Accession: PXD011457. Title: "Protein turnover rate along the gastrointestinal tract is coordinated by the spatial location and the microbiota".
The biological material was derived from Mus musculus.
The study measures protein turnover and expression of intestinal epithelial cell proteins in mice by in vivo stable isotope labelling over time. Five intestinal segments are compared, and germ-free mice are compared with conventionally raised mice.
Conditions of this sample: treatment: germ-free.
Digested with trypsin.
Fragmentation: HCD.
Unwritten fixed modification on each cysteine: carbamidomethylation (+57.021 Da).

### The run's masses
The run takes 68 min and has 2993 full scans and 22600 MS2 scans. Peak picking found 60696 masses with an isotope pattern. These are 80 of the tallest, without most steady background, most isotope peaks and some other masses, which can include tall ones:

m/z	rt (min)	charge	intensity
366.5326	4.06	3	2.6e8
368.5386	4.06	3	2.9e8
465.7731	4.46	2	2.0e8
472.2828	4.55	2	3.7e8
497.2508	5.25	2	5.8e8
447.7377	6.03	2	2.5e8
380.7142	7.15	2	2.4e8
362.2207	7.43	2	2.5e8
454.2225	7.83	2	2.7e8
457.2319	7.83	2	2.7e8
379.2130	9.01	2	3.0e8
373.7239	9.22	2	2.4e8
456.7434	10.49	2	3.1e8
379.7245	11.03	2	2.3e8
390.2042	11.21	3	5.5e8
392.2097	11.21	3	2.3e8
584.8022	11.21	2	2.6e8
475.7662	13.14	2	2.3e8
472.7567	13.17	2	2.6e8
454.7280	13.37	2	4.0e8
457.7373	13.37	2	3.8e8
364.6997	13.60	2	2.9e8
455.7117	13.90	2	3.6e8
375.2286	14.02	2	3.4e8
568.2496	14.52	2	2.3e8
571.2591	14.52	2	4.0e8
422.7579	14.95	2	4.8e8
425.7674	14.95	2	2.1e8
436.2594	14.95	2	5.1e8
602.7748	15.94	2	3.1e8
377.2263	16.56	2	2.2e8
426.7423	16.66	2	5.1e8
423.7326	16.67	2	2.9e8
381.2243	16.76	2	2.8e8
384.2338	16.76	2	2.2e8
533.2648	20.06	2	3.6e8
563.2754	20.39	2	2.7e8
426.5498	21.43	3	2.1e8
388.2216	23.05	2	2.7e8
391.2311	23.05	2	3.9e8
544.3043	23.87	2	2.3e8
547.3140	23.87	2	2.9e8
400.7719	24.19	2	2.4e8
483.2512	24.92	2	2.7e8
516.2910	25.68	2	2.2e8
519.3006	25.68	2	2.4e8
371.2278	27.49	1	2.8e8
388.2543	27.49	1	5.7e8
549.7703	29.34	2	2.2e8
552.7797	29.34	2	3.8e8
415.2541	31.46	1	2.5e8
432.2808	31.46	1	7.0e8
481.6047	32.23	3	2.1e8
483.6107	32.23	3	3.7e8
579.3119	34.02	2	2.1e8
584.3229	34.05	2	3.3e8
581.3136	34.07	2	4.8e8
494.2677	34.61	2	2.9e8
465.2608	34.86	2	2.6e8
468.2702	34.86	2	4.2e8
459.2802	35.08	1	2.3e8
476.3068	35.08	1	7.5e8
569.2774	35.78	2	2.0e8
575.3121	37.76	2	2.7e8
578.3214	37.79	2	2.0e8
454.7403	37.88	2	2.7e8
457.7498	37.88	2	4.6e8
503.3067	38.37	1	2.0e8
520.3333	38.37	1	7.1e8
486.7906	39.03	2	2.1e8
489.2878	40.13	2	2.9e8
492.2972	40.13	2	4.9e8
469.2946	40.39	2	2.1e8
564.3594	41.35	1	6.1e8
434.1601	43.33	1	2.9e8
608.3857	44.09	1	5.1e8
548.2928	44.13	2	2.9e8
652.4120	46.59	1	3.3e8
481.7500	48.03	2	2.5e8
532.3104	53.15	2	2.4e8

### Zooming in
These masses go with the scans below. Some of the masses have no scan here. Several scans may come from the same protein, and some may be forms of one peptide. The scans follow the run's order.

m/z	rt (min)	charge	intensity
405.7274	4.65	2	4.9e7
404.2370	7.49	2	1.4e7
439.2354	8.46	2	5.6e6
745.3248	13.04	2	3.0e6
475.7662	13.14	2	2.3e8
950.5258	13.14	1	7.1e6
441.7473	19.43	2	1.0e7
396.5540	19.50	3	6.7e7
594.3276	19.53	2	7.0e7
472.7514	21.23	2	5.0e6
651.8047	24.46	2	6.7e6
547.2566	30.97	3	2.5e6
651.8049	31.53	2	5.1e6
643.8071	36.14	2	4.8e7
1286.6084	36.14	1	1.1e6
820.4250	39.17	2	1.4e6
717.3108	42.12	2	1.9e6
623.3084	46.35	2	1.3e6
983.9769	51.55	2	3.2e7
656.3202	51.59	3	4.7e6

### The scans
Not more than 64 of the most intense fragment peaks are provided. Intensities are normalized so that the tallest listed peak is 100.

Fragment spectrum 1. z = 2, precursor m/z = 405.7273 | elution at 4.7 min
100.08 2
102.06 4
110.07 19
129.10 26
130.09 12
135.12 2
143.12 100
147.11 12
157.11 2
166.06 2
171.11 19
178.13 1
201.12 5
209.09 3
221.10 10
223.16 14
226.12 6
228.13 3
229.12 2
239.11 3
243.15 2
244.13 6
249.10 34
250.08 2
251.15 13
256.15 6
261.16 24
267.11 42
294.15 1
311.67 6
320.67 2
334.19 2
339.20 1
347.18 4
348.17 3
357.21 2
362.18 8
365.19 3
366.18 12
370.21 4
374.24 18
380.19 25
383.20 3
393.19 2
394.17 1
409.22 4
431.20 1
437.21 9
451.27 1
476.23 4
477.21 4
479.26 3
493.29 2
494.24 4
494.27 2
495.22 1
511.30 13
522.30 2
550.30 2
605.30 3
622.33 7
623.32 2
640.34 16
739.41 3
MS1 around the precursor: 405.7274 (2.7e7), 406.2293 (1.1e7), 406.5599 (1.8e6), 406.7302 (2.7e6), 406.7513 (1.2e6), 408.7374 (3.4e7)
Fragment annotation:
147.11 y1 +K
261.16 y2 +N
374.24 y3 +I
511.30 y4 +H
256.15 y4 2+
640.34 y5 +E
320.67 y5 2+
739.41 y6 +V
370.21 y6 2+
171.11 b2 +AV
437.21 b4 +EH
550.30 b5 +I
129.10 y1-H2O
130.09 y1-NH3
243.15 y2-H2O
244.13 y2-NH3
357.21 y3-NH3
493.29 y4-H2O
494.27 y4-NH3
622.33 y5-H2O
623.32 y5-NH3
311.67 y5-H2O 2+
143.12 a2
409.22 a4
522.30 a5
201.12 internal VE-CO
223.16 internal HI-CO
228.13 internal IN
229.12 internal VE
239.11 internal EH-CO
249.10 internal EH-H2O
251.15 internal HI
267.11 internal EH
348.17 internal VEH-H2O
362.18 internal EHI-H2O
365.19 internal HIN
366.18 internal VEH
380.19 internal EHI
479.26 internal VEHI
494.24 internal EHIN
102.06 immonium E
110.07 immonium H
Proposed sequence: AVEHINK
Assignment confidence: confident, 99%
From: Alpha-enolase (Eno1, P17182) (or a close relative)

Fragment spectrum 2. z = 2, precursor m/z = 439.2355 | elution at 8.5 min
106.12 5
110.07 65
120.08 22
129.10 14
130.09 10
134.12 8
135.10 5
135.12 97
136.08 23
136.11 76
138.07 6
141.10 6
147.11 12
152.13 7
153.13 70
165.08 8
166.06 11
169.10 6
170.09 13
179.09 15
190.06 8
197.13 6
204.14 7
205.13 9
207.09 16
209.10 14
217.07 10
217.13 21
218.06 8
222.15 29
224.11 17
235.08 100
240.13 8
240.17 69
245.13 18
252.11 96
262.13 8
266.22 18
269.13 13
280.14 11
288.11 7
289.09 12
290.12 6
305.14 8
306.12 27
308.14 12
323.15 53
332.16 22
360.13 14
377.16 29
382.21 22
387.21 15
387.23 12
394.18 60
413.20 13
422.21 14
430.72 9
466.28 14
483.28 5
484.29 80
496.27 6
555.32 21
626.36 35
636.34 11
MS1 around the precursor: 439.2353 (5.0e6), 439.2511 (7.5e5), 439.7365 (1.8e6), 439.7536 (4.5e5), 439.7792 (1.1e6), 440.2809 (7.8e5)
Fragment annotation:
153.13 y1 +K(+6.02)
240.17 y2 +S
387.23 y3 +F
484.29 y4 +P
555.32 y5 +A
626.36 y6 +A
382.21 y7 2+ +H
252.11 b2 +NH
323.15 b3 +A
394.18 b4 +A
135.12 y1-H2O
136.11 y1-NH3
222.15 y2-H2O
466.28 y4-H2O
235.08 b2-NH3
305.14 b3-H2O
306.12 b3-NH3
377.16 b4-NH3
224.11 a2
430.72 p-NH3 2+
141.10 internal AP-CO
169.10 internal AP
209.10 internal HA
217.13 internal PF-CO
240.13 internal AAP
245.13 internal PF
280.14 internal HAA
332.16 internal PFS
387.21 internal AAPF
110.07 immonium H
120.08 immonium F
Proposed sequence: NHAAPFSK(+6.02)
Assignment confidence: confident, 99%
From: Heat shock 70 kDa protein 4 (Hspa4, Q61316) (or a close relative)

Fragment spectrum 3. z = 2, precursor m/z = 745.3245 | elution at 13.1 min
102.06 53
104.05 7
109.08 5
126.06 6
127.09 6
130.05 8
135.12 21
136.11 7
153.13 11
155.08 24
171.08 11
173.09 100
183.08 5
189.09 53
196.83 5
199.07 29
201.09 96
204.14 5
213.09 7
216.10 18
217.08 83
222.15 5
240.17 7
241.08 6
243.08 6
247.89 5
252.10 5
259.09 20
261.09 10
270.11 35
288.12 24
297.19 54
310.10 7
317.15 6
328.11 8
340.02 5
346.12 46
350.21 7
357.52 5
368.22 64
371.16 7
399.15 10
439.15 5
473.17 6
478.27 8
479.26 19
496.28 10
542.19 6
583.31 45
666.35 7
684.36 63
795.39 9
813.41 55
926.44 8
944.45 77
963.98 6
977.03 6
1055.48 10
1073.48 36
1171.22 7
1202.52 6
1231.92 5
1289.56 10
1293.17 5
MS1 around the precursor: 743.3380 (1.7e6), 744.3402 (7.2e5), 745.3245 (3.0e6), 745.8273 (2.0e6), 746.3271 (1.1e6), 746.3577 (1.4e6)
Fragment annotation:
153.13 y1 +K(+6.02)
240.17 y2 +S
297.19 y3 +G
368.22 y4 +A
496.28 y5 +Q
583.31 y6 +S
684.36 y7 +T
813.41 y8 +E
944.45 y9 +M
1073.48 y10 +E
1289.56 y12 +SE
201.09 b2 +AE
288.12 b3 +S
135.12 y1-H2O
136.11 y1-NH3
222.15 y2-H2O
350.21 y4-H2O
478.27 y5-H2O
479.26 y5-NH3
666.35 y7-H2O
795.39 y8-H2O
926.44 y9-H2O
1055.48 y10-H2O
183.08 b2-H2O
270.11 b3-H2O
399.15 b4-H2O
173.09 a2
171.08 internal TS-H2O
189.09 internal TS
199.07 internal ES-H2O
216.10 internal SQ
217.08 internal ES
241.08 internal EE-H2O
243.08 internal EM-H2O
259.09 internal EE
261.09 internal EM
317.15 internal TSQ
328.11 internal ESE-H2O
346.12 internal ESE
102.06 immonium E
104.05 immonium M
Proposed sequence: AESEEMETSQAGSK(+6.02)
Assignment confidence: confident, 99%
From: Heat shock 70 kDa protein 4 (Hspa4, Q61316)

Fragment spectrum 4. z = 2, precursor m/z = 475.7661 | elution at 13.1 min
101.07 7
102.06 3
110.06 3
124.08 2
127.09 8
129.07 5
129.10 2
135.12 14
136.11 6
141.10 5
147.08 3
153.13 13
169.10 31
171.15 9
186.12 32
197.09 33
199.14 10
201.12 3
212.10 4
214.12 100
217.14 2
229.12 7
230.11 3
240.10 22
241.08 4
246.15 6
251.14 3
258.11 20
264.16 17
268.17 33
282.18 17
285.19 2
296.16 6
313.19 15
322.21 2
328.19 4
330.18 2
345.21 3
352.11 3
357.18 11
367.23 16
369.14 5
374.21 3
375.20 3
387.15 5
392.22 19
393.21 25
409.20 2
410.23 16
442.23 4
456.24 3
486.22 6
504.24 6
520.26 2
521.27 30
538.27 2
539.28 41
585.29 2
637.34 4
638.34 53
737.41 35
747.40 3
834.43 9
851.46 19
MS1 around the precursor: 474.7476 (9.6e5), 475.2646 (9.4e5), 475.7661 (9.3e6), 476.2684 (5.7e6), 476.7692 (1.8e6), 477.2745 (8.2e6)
Fragment annotation:
153.13 y1 +K(+6.02)
282.18 y2 +E
410.23 y3 +Q
539.28 y4 +E
638.34 y5 +V
737.41 y6 +V
851.46 y7 +N
214.12 b2 +VN
313.19 b3 +V
135.12 y1-H2O
136.11 y1-NH3
264.16 y2-H2O
392.22 y3-H2O
393.21 y3-NH3
521.27 y4-H2O
834.43 y7-NH3
197.09 b2-NH3
296.16 b3-NH3
186.12 a2
285.19 a3
171.15 internal VV-CO
199.14 internal VV
201.12 internal VE-CO
229.12 internal VE
230.11 internal EQ-CO
240.10 internal EQ-H2O
258.11 internal EQ
328.19 internal VVE
357.18 internal VEQ
369.14 internal EQE-H2O
387.15 internal EQE
442.23 internal NVVE
456.24 internal VVEQ
486.22 internal VEQE
101.07 immonium Q
102.06 immonium E
Proposed sequence: VNVVEQEK(+6.02)
Assignment confidence: confident, 99%
From: Alpha-enolase (Eno1, P17182)

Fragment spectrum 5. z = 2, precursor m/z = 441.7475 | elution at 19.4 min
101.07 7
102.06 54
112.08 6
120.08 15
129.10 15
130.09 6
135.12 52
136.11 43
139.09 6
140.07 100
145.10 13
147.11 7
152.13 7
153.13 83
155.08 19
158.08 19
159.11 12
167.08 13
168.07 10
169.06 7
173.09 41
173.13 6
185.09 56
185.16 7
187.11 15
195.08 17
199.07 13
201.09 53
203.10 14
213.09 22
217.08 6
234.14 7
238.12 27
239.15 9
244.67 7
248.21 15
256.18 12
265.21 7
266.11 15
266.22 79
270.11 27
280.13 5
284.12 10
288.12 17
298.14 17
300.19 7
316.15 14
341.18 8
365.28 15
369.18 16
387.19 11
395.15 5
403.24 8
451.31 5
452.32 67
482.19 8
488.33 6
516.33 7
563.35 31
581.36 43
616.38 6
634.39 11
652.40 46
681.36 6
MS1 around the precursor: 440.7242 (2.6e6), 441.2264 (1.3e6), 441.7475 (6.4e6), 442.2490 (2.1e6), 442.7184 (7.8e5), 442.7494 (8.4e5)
Fragment annotation:
153.13 y1 +K(+6.02)
266.22 y2 +L
365.28 y3 +V
452.32 y4 +S
581.36 y5 +E
652.40 y6 +A
135.12 y1-H2O
136.11 y1-NH3
248.21 y2-H2O
563.35 y5-H2O
634.39 y6-H2O
213.09 b2-H2O
284.12 b3-H2O
102.06 a1
203.10 a2
270.11 internal AES-H2O
288.12 internal AES
298.14 internal ESV-H2O
300.19 internal SVL
316.15 internal ESV
387.19 internal AESV
Proposed sequence: ETAESVLK(+6.02)
Assignment confidence: confident, 99%
From: Heat shock 70 kDa protein 4 (Hspa4, Q61316)

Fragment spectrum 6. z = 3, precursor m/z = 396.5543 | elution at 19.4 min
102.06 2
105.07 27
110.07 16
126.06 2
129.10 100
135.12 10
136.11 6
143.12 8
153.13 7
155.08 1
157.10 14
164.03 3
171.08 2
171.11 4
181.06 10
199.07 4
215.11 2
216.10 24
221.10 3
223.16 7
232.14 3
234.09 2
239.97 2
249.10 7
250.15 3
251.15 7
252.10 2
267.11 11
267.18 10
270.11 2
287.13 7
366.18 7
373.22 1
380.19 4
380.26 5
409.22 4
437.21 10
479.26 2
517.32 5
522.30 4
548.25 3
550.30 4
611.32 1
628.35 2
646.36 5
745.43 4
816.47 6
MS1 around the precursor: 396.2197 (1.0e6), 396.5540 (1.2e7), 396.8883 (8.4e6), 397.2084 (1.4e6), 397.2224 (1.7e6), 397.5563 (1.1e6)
Fragment annotation:
153.13 y1 +K(+6.02)
267.18 y2 +N
380.26 y3 +I
517.32 y4 +H
646.36 y5 +E
745.43 y6 +V
373.22 y6 2+
816.47 y7 +A
157.10 b2 +GV
135.12 y1-H2O
136.11 y1-NH3
250.15 y2-NH3
628.35 y5-H2O
129.10 a2
143.12 internal AV-CO
171.11 internal AV
216.10 internal SQ
223.16 internal HI-CO
249.10 internal EH-H2O
251.15 internal HI
267.11 internal EH
287.13 internal SQA
366.18 internal VEH
380.19 internal EHI
437.21 internal AVEH
479.26 internal VEHI
102.06 immonium E
110.07 immonium H
Proposed sequence: GVSQAVEHINK(+6.02)
Assignment confidence: confident, 99%
From: Alpha-enolase (Eno1, P17182)

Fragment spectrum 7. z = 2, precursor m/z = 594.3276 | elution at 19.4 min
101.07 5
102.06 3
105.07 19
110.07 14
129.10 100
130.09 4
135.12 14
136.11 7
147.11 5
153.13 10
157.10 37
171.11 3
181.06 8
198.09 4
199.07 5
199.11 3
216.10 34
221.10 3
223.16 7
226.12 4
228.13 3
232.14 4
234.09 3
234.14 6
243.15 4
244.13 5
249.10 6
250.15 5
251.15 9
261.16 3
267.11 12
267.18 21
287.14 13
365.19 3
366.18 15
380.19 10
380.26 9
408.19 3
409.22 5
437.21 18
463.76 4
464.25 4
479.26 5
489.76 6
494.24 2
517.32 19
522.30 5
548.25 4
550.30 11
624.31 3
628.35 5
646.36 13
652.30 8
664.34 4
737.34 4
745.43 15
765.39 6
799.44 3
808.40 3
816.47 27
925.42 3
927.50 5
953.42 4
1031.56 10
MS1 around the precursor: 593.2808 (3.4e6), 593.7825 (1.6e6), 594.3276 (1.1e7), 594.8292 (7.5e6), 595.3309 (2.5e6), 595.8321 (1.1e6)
The same neutral mass as scan 6, in a different charge state and at about the same time. Recurring here: scan 6's b2, y1, y2, y3, y4, y5, y6 and y7.
Fragment annotation:
153.13 y1 +K(+6.02)
267.18 y2 +N
380.26 y3 +I
517.32 y4 +H
646.36 y5 +E
745.43 y6 +V
816.47 y7 +A
1031.56 y9 +SQ
157.10 b2 +GV
244.13 b3 +S
808.40 b8
135.12 y1-H2O
136.11 y1-NH3
250.15 y2-NH3
628.35 y5-H2O
799.44 y7-NH3
927.50 y8-NH3
463.76 y8-H2O 2+
464.25 y8-NH3 2+
226.12 b3-H2O
129.10 a2
171.11 internal AV
198.09 internal SQ-H2O
216.10 internal SQ
223.16 internal HI-CO
228.13 internal IN
249.10 internal EH-H2O
251.15 internal HI
267.11 internal EH
287.14 internal SQA
365.19 internal HIN
366.18 internal VEH
380.19 internal EHI
437.21 internal AVEH
479.26 internal VEHI
494.24 internal EHIN
101.07 immonium Q
102.06 immonium E
110.07 immonium H
Proposed sequence: GVSQAVEHINK(+6.02)
Assignment confidence: confident, 99%
From: Alpha-enolase (Eno1, P17182)

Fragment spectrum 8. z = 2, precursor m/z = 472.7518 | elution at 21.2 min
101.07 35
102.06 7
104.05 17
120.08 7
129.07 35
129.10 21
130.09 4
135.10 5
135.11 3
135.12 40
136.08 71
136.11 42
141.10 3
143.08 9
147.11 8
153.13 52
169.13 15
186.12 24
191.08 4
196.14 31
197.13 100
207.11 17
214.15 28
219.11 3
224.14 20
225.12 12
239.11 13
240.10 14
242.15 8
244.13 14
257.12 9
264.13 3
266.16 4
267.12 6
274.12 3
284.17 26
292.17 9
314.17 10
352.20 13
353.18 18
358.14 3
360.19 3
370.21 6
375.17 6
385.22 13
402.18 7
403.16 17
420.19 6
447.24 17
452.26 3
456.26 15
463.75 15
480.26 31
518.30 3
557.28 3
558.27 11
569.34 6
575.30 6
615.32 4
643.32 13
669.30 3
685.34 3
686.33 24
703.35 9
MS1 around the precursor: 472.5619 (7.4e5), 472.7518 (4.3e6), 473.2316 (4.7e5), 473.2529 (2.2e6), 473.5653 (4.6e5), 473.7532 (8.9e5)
Fragment annotation:
153.13 y1 +K(+6.02)
284.17 y2 +M
447.24 y3 +Y
575.30 y4 +Q
703.35 y5 +Q
242.15 b2 +QI
370.21 b3 +Q
135.12 y1-H2O
136.11 y1-NH3
266.16 y2-H2O
557.28 y4-H2O
558.27 y4-NH3
686.33 y5-NH3
224.14 b2-H2O
225.12 b2-NH3
352.20 b3-H2O
353.18 b3-NH3
480.26 b4-H2O
643.32 b5-H2O
101.07 a1
214.15 a2
463.75 p-H2O 2+
257.12 internal QQ
420.19 internal QQY
104.05 immonium M
136.08 immonium Y
Proposed sequence: QIQQYMK(+6.02)
Assignment confidence: confident, 99%
From: Heat shock 70 kDa protein 4 (Hspa4, Q61316)

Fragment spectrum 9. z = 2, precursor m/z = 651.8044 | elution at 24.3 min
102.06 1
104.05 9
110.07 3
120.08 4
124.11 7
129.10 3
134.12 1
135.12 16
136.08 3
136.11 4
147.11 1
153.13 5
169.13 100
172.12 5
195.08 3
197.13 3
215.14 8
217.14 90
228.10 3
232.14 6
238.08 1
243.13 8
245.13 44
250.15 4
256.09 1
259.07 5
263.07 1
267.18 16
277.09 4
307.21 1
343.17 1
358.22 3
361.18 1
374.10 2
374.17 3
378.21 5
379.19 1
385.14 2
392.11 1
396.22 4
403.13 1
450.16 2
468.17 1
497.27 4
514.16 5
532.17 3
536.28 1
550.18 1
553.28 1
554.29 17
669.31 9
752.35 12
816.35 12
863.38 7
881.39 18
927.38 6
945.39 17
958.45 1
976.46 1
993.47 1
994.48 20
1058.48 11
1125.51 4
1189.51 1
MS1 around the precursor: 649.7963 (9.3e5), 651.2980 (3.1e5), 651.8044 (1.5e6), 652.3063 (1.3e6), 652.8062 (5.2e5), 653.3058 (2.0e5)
Fragment annotation:
153.13 y1 +K(+6.02)
267.18 y2 +N
396.22 y3 +E
497.27 y4 +T
554.29 y5 +G
669.31 y6 +D
816.35 y7 +M(+15.99)
945.39 y8 +E
1058.48 y9 +I
1189.51 y10 +M
245.13 b2 +LM
358.22 b3 +I
135.12 y1-H2O
136.11 y1-NH3
250.15 y2-NH3
378.21 y3-H2O
379.19 y3-NH3
536.28 y5-H2O
752.35 y7-CH4SO
881.39 y8-CH4SO
927.38 y8-H2O
994.48 y9-CH4SO
1125.51 y10-CH4SO
217.14 a2
215.14 internal IE-CO
243.13 internal IE
259.07 internal EM(+15.99)-H2O
263.07 internal M(+15.99)D
277.09 internal EM(+15.99)
374.10 internal EM(+15.99)D-H2O
374.17 internal MIE
392.11 internal EM(+15.99)D
102.06 immonium E
104.05 immonium M
Proposed sequence: LMIEM(+15.99)DGTENK(+6.02)
Assignment confidence: confident, 99%
From: Alpha-enolase (Eno1, P17182)

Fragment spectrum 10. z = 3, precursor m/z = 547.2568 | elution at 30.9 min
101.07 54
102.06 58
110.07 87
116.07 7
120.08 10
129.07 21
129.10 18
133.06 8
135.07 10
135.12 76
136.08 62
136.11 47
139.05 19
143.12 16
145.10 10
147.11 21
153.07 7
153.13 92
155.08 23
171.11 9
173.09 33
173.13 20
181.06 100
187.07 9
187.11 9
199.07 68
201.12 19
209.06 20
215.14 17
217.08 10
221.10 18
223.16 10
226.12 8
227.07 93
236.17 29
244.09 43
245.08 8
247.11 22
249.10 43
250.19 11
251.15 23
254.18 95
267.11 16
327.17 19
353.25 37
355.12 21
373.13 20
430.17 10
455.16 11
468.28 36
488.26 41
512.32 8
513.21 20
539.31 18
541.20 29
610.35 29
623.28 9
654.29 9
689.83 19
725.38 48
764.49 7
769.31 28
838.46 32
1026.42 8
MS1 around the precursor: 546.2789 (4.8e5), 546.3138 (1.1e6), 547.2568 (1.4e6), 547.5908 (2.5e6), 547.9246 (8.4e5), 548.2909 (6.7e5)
Fragment annotation:
153.13 y1 +K(+6.02)
254.18 y2 +T
353.25 y3 +V
468.28 y4 +D
539.31 y5 +A
610.35 y6 +A
725.38 y7 +D
838.46 y8 +L
488.26 y9 2+ +H
245.08 b2 +ED
373.13 b3 +Q
135.12 y1-H2O
136.11 y1-NH3
236.17 y2-H2O
689.83 y12-NH3 2+
227.07 b2-H2O
355.12 b3-H2O
102.06 a1
217.08 a2
173.13 internal VT-CO
187.07 internal DA
201.12 internal VT
223.16 internal HL-CO
244.09 internal DQ
249.10 internal EH-H2O
251.15 internal HL
267.11 internal EH
430.17 internal YEH
101.07 immonium Q
110.07 immonium H
136.08 immonium Y
Proposed sequence: EDQYEHLDAADVTK(+6.02)
Assignment confidence: confident, 99%
From: Heat shock 70 kDa protein 4 (Hspa4, Q61316)

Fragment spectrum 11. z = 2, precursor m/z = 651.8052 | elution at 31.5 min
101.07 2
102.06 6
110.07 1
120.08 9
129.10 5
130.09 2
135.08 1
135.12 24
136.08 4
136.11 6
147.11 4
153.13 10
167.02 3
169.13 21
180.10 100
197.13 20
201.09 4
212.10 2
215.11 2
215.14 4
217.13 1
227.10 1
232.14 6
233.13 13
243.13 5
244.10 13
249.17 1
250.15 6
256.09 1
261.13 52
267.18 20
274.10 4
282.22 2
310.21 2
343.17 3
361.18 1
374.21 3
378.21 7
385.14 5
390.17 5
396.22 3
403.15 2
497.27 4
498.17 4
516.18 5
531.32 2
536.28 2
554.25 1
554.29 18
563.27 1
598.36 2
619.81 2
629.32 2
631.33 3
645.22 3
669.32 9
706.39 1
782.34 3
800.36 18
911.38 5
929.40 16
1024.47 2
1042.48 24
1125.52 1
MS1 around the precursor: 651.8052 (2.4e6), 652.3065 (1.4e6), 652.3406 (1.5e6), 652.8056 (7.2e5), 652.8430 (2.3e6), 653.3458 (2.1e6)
The same precursor as scan 9, but 7 min later. A modification may sit on another residue here, which would move the fragments between the two sites. The peaks in common include scan 9's y1, y2, y3, y4, y5 and y6.
Fragment annotation:
153.13 y1 +K(+6.02)
267.18 y2 +N
396.22 y3 +E
497.27 y4 +T
554.29 y5 +G
669.32 y6 +D
800.36 y7 +M
929.40 y8 +E
1042.48 y9 +I
261.13 b2 +LM(+15.99)
374.21 b3 +I
135.12 y1-H2O
136.11 y1-NH3
249.17 y2-H2O
250.15 y2-NH3
378.21 y3-H2O
536.28 y5-H2O
782.34 y7-H2O
911.38 y8-H2O
1024.47 y9-H2O
1125.52 y10-CH4SO
197.13 b2-CH4SO
310.21 b3-CH4SO
233.13 a2
619.81 p-CH4SO 2+
215.14 internal IE-CO
243.13 internal IE
256.09 internal DGT-H2O
274.10 internal DGT
390.17 internal M(+15.99)IE
403.15 internal DGTE
102.06 immonium E
Proposed sequence: LM(+15.99)IEMDGTENK(+6.02)
Assignment confidence: confident, 99%
From: Alpha-enolase (Eno1, P17182)

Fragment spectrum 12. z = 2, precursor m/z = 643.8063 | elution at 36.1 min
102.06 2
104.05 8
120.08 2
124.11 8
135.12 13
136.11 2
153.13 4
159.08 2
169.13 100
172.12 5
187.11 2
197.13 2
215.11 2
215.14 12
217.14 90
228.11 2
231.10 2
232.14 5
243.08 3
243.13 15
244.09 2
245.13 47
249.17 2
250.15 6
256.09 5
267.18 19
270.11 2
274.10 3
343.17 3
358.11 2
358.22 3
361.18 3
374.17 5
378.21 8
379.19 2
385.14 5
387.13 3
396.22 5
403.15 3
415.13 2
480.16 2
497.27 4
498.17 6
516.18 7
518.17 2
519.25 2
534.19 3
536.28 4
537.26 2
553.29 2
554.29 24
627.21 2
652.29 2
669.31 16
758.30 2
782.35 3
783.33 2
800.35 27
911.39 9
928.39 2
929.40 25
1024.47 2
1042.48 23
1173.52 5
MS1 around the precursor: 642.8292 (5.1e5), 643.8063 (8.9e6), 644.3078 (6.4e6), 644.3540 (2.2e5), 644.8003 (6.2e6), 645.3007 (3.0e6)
Compared with scan 9, this peptide measures about 16.00 Da lighter. The peaks in common include that scan's b2, b3, y1, y2, y3, y4, y5 and y6. Moved by the same mass: scan 9's y7 to 800.35, y8 to 929.40, y9 to 1042.48, y10 to 1173.52.
Fragment annotation:
153.13 y1 +K(+6.02)
267.18 y2 +N
396.22 y3 +E
497.27 y4 +T
554.29 y5 +G
669.31 y6 +D
800.35 y7 +M
929.40 y8 +E
1042.48 y9 +I
1173.52 y10 +M
245.13 b2 +LM
358.22 b3 +I
135.12 y1-H2O
136.11 y1-NH3
249.17 y2-H2O
250.15 y2-NH3
378.21 y3-H2O
379.19 y3-NH3
536.28 y5-H2O
537.26 y5-NH3
652.29 y6-NH3
782.35 y7-H2O
783.33 y7-NH3
911.39 y8-H2O
1024.47 y9-H2O
217.14 a2
159.08 internal GT
215.14 internal IE-CO
231.10 internal TE
243.13 internal IE
244.09 internal EN
256.09 internal DGT-H2O
274.10 internal DGT
374.17 internal MIE
403.15 internal DGTE
102.06 immonium E
104.05 immonium M
Proposed sequence: LMIEMDGTENK(+6.02)
Assignment confidence: confident, 99%
From: Alpha-enolase (Eno1, P17182)

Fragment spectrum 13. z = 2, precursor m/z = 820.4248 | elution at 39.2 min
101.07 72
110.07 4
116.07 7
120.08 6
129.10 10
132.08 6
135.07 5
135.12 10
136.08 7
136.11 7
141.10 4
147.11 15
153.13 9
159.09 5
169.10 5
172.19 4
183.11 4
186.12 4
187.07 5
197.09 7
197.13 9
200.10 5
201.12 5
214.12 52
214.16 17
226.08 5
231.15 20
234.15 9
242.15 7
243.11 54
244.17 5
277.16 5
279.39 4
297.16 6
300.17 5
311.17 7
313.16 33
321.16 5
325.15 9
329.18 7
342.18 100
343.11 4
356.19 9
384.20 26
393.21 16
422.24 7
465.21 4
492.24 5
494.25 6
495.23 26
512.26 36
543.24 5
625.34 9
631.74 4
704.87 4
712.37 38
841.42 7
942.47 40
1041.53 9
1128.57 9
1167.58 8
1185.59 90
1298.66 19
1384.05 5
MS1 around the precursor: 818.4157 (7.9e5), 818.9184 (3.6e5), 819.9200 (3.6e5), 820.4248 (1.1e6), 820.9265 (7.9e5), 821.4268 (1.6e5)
Fragment annotation:
153.13 y1 +K(+6.02)
313.16 y2 +C
384.20 y3 +A
512.26 y4 +Q
625.34 y5 +L
712.37 y6 +S
841.42 y7 +E
942.47 y8 +T
1041.53 y9 +V
1128.57 y10 +S
1185.59 y11 +G
1298.66 y12 +I
214.12 b2 +VN
342.18 b3 +Q
135.12 y1-H2O
136.11 y1-NH3
494.25 y4-H2O
495.23 y4-NH3
1167.58 y11-H2O
704.87 y13-H2O 2+
197.09 b2-NH3
325.15 b3-NH3
186.12 a2
183.11 internal VT-H2O
200.10 internal QA
201.12 internal VT
214.16 internal QI-CO
242.15 internal QI
243.11 internal NQ
311.17 internal SLQ-H2O
329.18 internal SLQ
356.19 internal NQI
101.07 immonium Q
Proposed sequence: VNQIGSVTESLQACK(+6.02)
Assignment confidence: likely, 70%
Lower-ranked matches: VNQIGSVTESIQACK(+6.02) (unlikely, 30%)
The sequence fits with Ile and with Leu.
From: Alpha-enolase (Eno1, P17182) (or a close relative)

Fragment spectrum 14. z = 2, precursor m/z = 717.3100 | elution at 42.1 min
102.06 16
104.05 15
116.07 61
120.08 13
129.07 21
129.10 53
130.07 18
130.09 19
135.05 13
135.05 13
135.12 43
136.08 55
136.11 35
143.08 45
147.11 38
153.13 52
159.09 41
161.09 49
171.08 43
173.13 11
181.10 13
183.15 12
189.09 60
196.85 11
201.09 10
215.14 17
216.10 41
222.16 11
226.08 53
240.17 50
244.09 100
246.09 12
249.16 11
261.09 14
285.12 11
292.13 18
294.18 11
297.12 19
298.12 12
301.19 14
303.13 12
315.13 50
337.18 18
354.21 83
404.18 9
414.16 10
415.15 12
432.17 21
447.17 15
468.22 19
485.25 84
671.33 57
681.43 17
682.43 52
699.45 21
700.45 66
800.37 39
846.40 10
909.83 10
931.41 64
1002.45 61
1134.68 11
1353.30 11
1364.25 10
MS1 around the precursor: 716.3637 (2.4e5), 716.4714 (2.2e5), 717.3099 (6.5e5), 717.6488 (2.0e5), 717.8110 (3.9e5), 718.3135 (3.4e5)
Fragment annotation:
153.13 y1 +K(+6.02)
240.17 y2 +S
354.21 y3 +N
485.25 y4 +M
671.33 y5 +W
800.37 y6 +E
931.41 y7 +M
1002.45 y8 +A
189.09 b2 +ST
303.13 b3 +N
432.17 b4 +E
135.12 y1-H2O
136.11 y1-NH3
222.16 y2-H2O
337.18 y3-NH3
468.22 y4-NH3
171.08 b2-H2O
285.12 b3-H2O
414.16 b4-H2O
415.15 b4-NH3
161.09 a2
404.18 a4
201.09 internal EA
216.10 internal TN
226.08 internal NE-H2O
244.09 internal NE
246.09 internal MN
261.09 internal ME
297.12 internal NEA-H2O
315.13 internal NEA
447.17 internal MEW
102.06 immonium E
104.05 immonium M
159.09 immonium W
Proposed sequence: STNEAMEWMNSK(+6.02)
Assignment confidence: confident, 99%
From: Heat shock 70 kDa protein 4 (Hspa4, Q61316)

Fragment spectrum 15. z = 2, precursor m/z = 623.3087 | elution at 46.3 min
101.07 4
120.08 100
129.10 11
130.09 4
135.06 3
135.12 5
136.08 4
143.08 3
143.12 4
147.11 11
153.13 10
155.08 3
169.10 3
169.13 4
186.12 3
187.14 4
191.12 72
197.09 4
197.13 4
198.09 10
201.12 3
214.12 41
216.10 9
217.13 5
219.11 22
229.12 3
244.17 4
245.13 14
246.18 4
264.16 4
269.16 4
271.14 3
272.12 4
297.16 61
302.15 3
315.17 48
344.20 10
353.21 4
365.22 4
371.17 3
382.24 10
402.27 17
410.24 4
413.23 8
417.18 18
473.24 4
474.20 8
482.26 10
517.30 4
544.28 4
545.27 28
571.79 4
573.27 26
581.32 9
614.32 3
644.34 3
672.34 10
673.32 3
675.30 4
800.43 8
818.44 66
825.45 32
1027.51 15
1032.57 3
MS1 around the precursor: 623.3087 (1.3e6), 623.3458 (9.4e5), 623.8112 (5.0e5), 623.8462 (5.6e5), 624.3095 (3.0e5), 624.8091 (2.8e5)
Fragment annotation:
153.13 y1 +K(+6.02)
353.21 y3 +AE
482.26 y4 +E
581.32 y5 +V
825.45 y7 +PF
413.23 y7 2+
1027.51 y9 +SD
219.11 b2 +AF
135.12 y1-H2O
264.16 y2-H2O
191.12 a2
344.20 internal PFV
473.24 internal PFVE
544.28 internal PFVEA
673.32 internal PFVEAE
120.08 immonium F
Proposed sequence: AFSDPFVEAEK(+6.02)
Assignment confidence: confident, 99%
From: Heat shock 70 kDa protein 4 (Hspa4, Q61316)

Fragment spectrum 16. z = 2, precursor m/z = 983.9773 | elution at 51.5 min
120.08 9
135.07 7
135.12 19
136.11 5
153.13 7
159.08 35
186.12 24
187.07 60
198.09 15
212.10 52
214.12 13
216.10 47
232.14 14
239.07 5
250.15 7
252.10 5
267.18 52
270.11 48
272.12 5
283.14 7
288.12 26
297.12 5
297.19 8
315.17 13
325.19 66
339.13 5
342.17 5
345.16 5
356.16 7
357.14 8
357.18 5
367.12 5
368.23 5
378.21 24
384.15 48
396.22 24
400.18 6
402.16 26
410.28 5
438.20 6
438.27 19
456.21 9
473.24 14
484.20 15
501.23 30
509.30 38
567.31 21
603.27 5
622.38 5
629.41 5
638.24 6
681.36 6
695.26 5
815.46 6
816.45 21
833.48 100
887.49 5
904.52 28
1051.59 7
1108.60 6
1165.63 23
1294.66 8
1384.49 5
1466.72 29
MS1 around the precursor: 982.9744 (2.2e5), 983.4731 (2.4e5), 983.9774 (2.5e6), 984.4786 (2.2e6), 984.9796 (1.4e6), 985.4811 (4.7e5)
Fragment annotation:
153.13 y1 +K(+6.02)
267.18 y2 +N
396.22 y3 +E
509.30 y4 +L
622.38 y5 +I
833.48 y7 +PN
904.52 y8 +A
1051.59 y9 +F
1108.60 y10 +G
1165.63 y11 +G
1294.66 y12 +E
1466.72 y14 +GD
187.07 b2 +DA
288.12 b3 +T
402.16 b4 +N
501.23 b5 +V
135.12 y1-H2O
136.11 y1-NH3
250.15 y2-NH3
378.21 y3-H2O
815.46 y7-H2O
816.45 y7-NH3
887.49 y8-NH3
270.11 b3-H2O
384.15 b4-H2O
484.20 b5-NH3
159.08 a2
473.24 a5
186.12 internal NV-CO
198.09 internal TN-H2O
212.10 internal PN
214.12 internal NV
216.10 internal TN
272.12 internal VGD
283.14 internal APN
315.17 internal TNV
325.19 internal PNI
357.18 internal LEN
438.27 internal PNIL
567.31 internal PNILE
681.36 internal PNILEN
120.08 immonium F
Proposed sequence: DATNVGDEGGFAPNILENK(+6.02)
Assignment confidence: confident, 99%
From: Alpha-enolase (Eno1, P17182)

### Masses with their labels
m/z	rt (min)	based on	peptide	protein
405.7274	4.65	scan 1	AVEHINK	Eno1 (or a close relative)
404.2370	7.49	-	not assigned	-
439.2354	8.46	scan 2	NHAAPFSK(+6.02)	Hspa4 (or a close relative)
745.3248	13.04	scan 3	AESEEMETSQAGSK(+6.02)	Hspa4
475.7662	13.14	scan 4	VNVVEQEK(+6.02)	Eno1
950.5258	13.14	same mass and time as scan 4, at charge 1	VNVVEQEK(+6.02)	Eno1
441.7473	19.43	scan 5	ETAESVLK(+6.02)	Hspa4
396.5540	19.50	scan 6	GVSQAVEHINK(+6.02)	Eno1
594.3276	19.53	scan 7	GVSQAVEHINK(+6.02)	Eno1
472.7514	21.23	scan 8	QIQQYMK(+6.02)	Hspa4
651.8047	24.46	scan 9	LMIEM(+15.99)DGTENK(+6.02)	Eno1
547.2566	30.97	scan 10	EDQYEHLDAADVTK(+6.02)	Hspa4
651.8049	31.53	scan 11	LM(+15.99)IEMDGTENK(+6.02)	Eno1
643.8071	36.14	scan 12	LMIEMDGTENK(+6.02)	Eno1
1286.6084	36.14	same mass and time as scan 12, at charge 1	LMIEMDGTENK(+6.02)	Eno1
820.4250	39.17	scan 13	VNQIGSVTESLQACK(+6.02) (I or L uncertain)	Eno1 (or a close relative)
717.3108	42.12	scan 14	STNEAMEWMNSK(+6.02)	Hspa4
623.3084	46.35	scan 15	AFSDPFVEAEK(+6.02)	Hspa4
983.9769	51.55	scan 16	DATNVGDEGGFAPNILENK(+6.02)	Eno1
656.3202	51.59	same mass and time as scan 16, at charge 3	DATNVGDEGGFAPNILENK(+6.02)	Eno1

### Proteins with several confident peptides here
- Scans 1, 4, 6, 7, 9, 11, 12, 13 and 16: 6 peptides of Alpha-enolase (Eno1, P17182). These scans cover residues 61-71, 82-89, 93-103, 203-221 and 344-358 of its 434 residues. 2 of the peptides could also come from a close relative.
- Scans 2, 3, 5, 8, 10, 14 and 15: 7 peptides of Heat shock 70 kDa protein 4 (Hspa4, Q61316). These scans cover residues 74-84, 127-134, 423-430, 546-559, 706-712, 721-734 and 738-749 of its 841 residues. 1 of the peptides could also come from a close relative.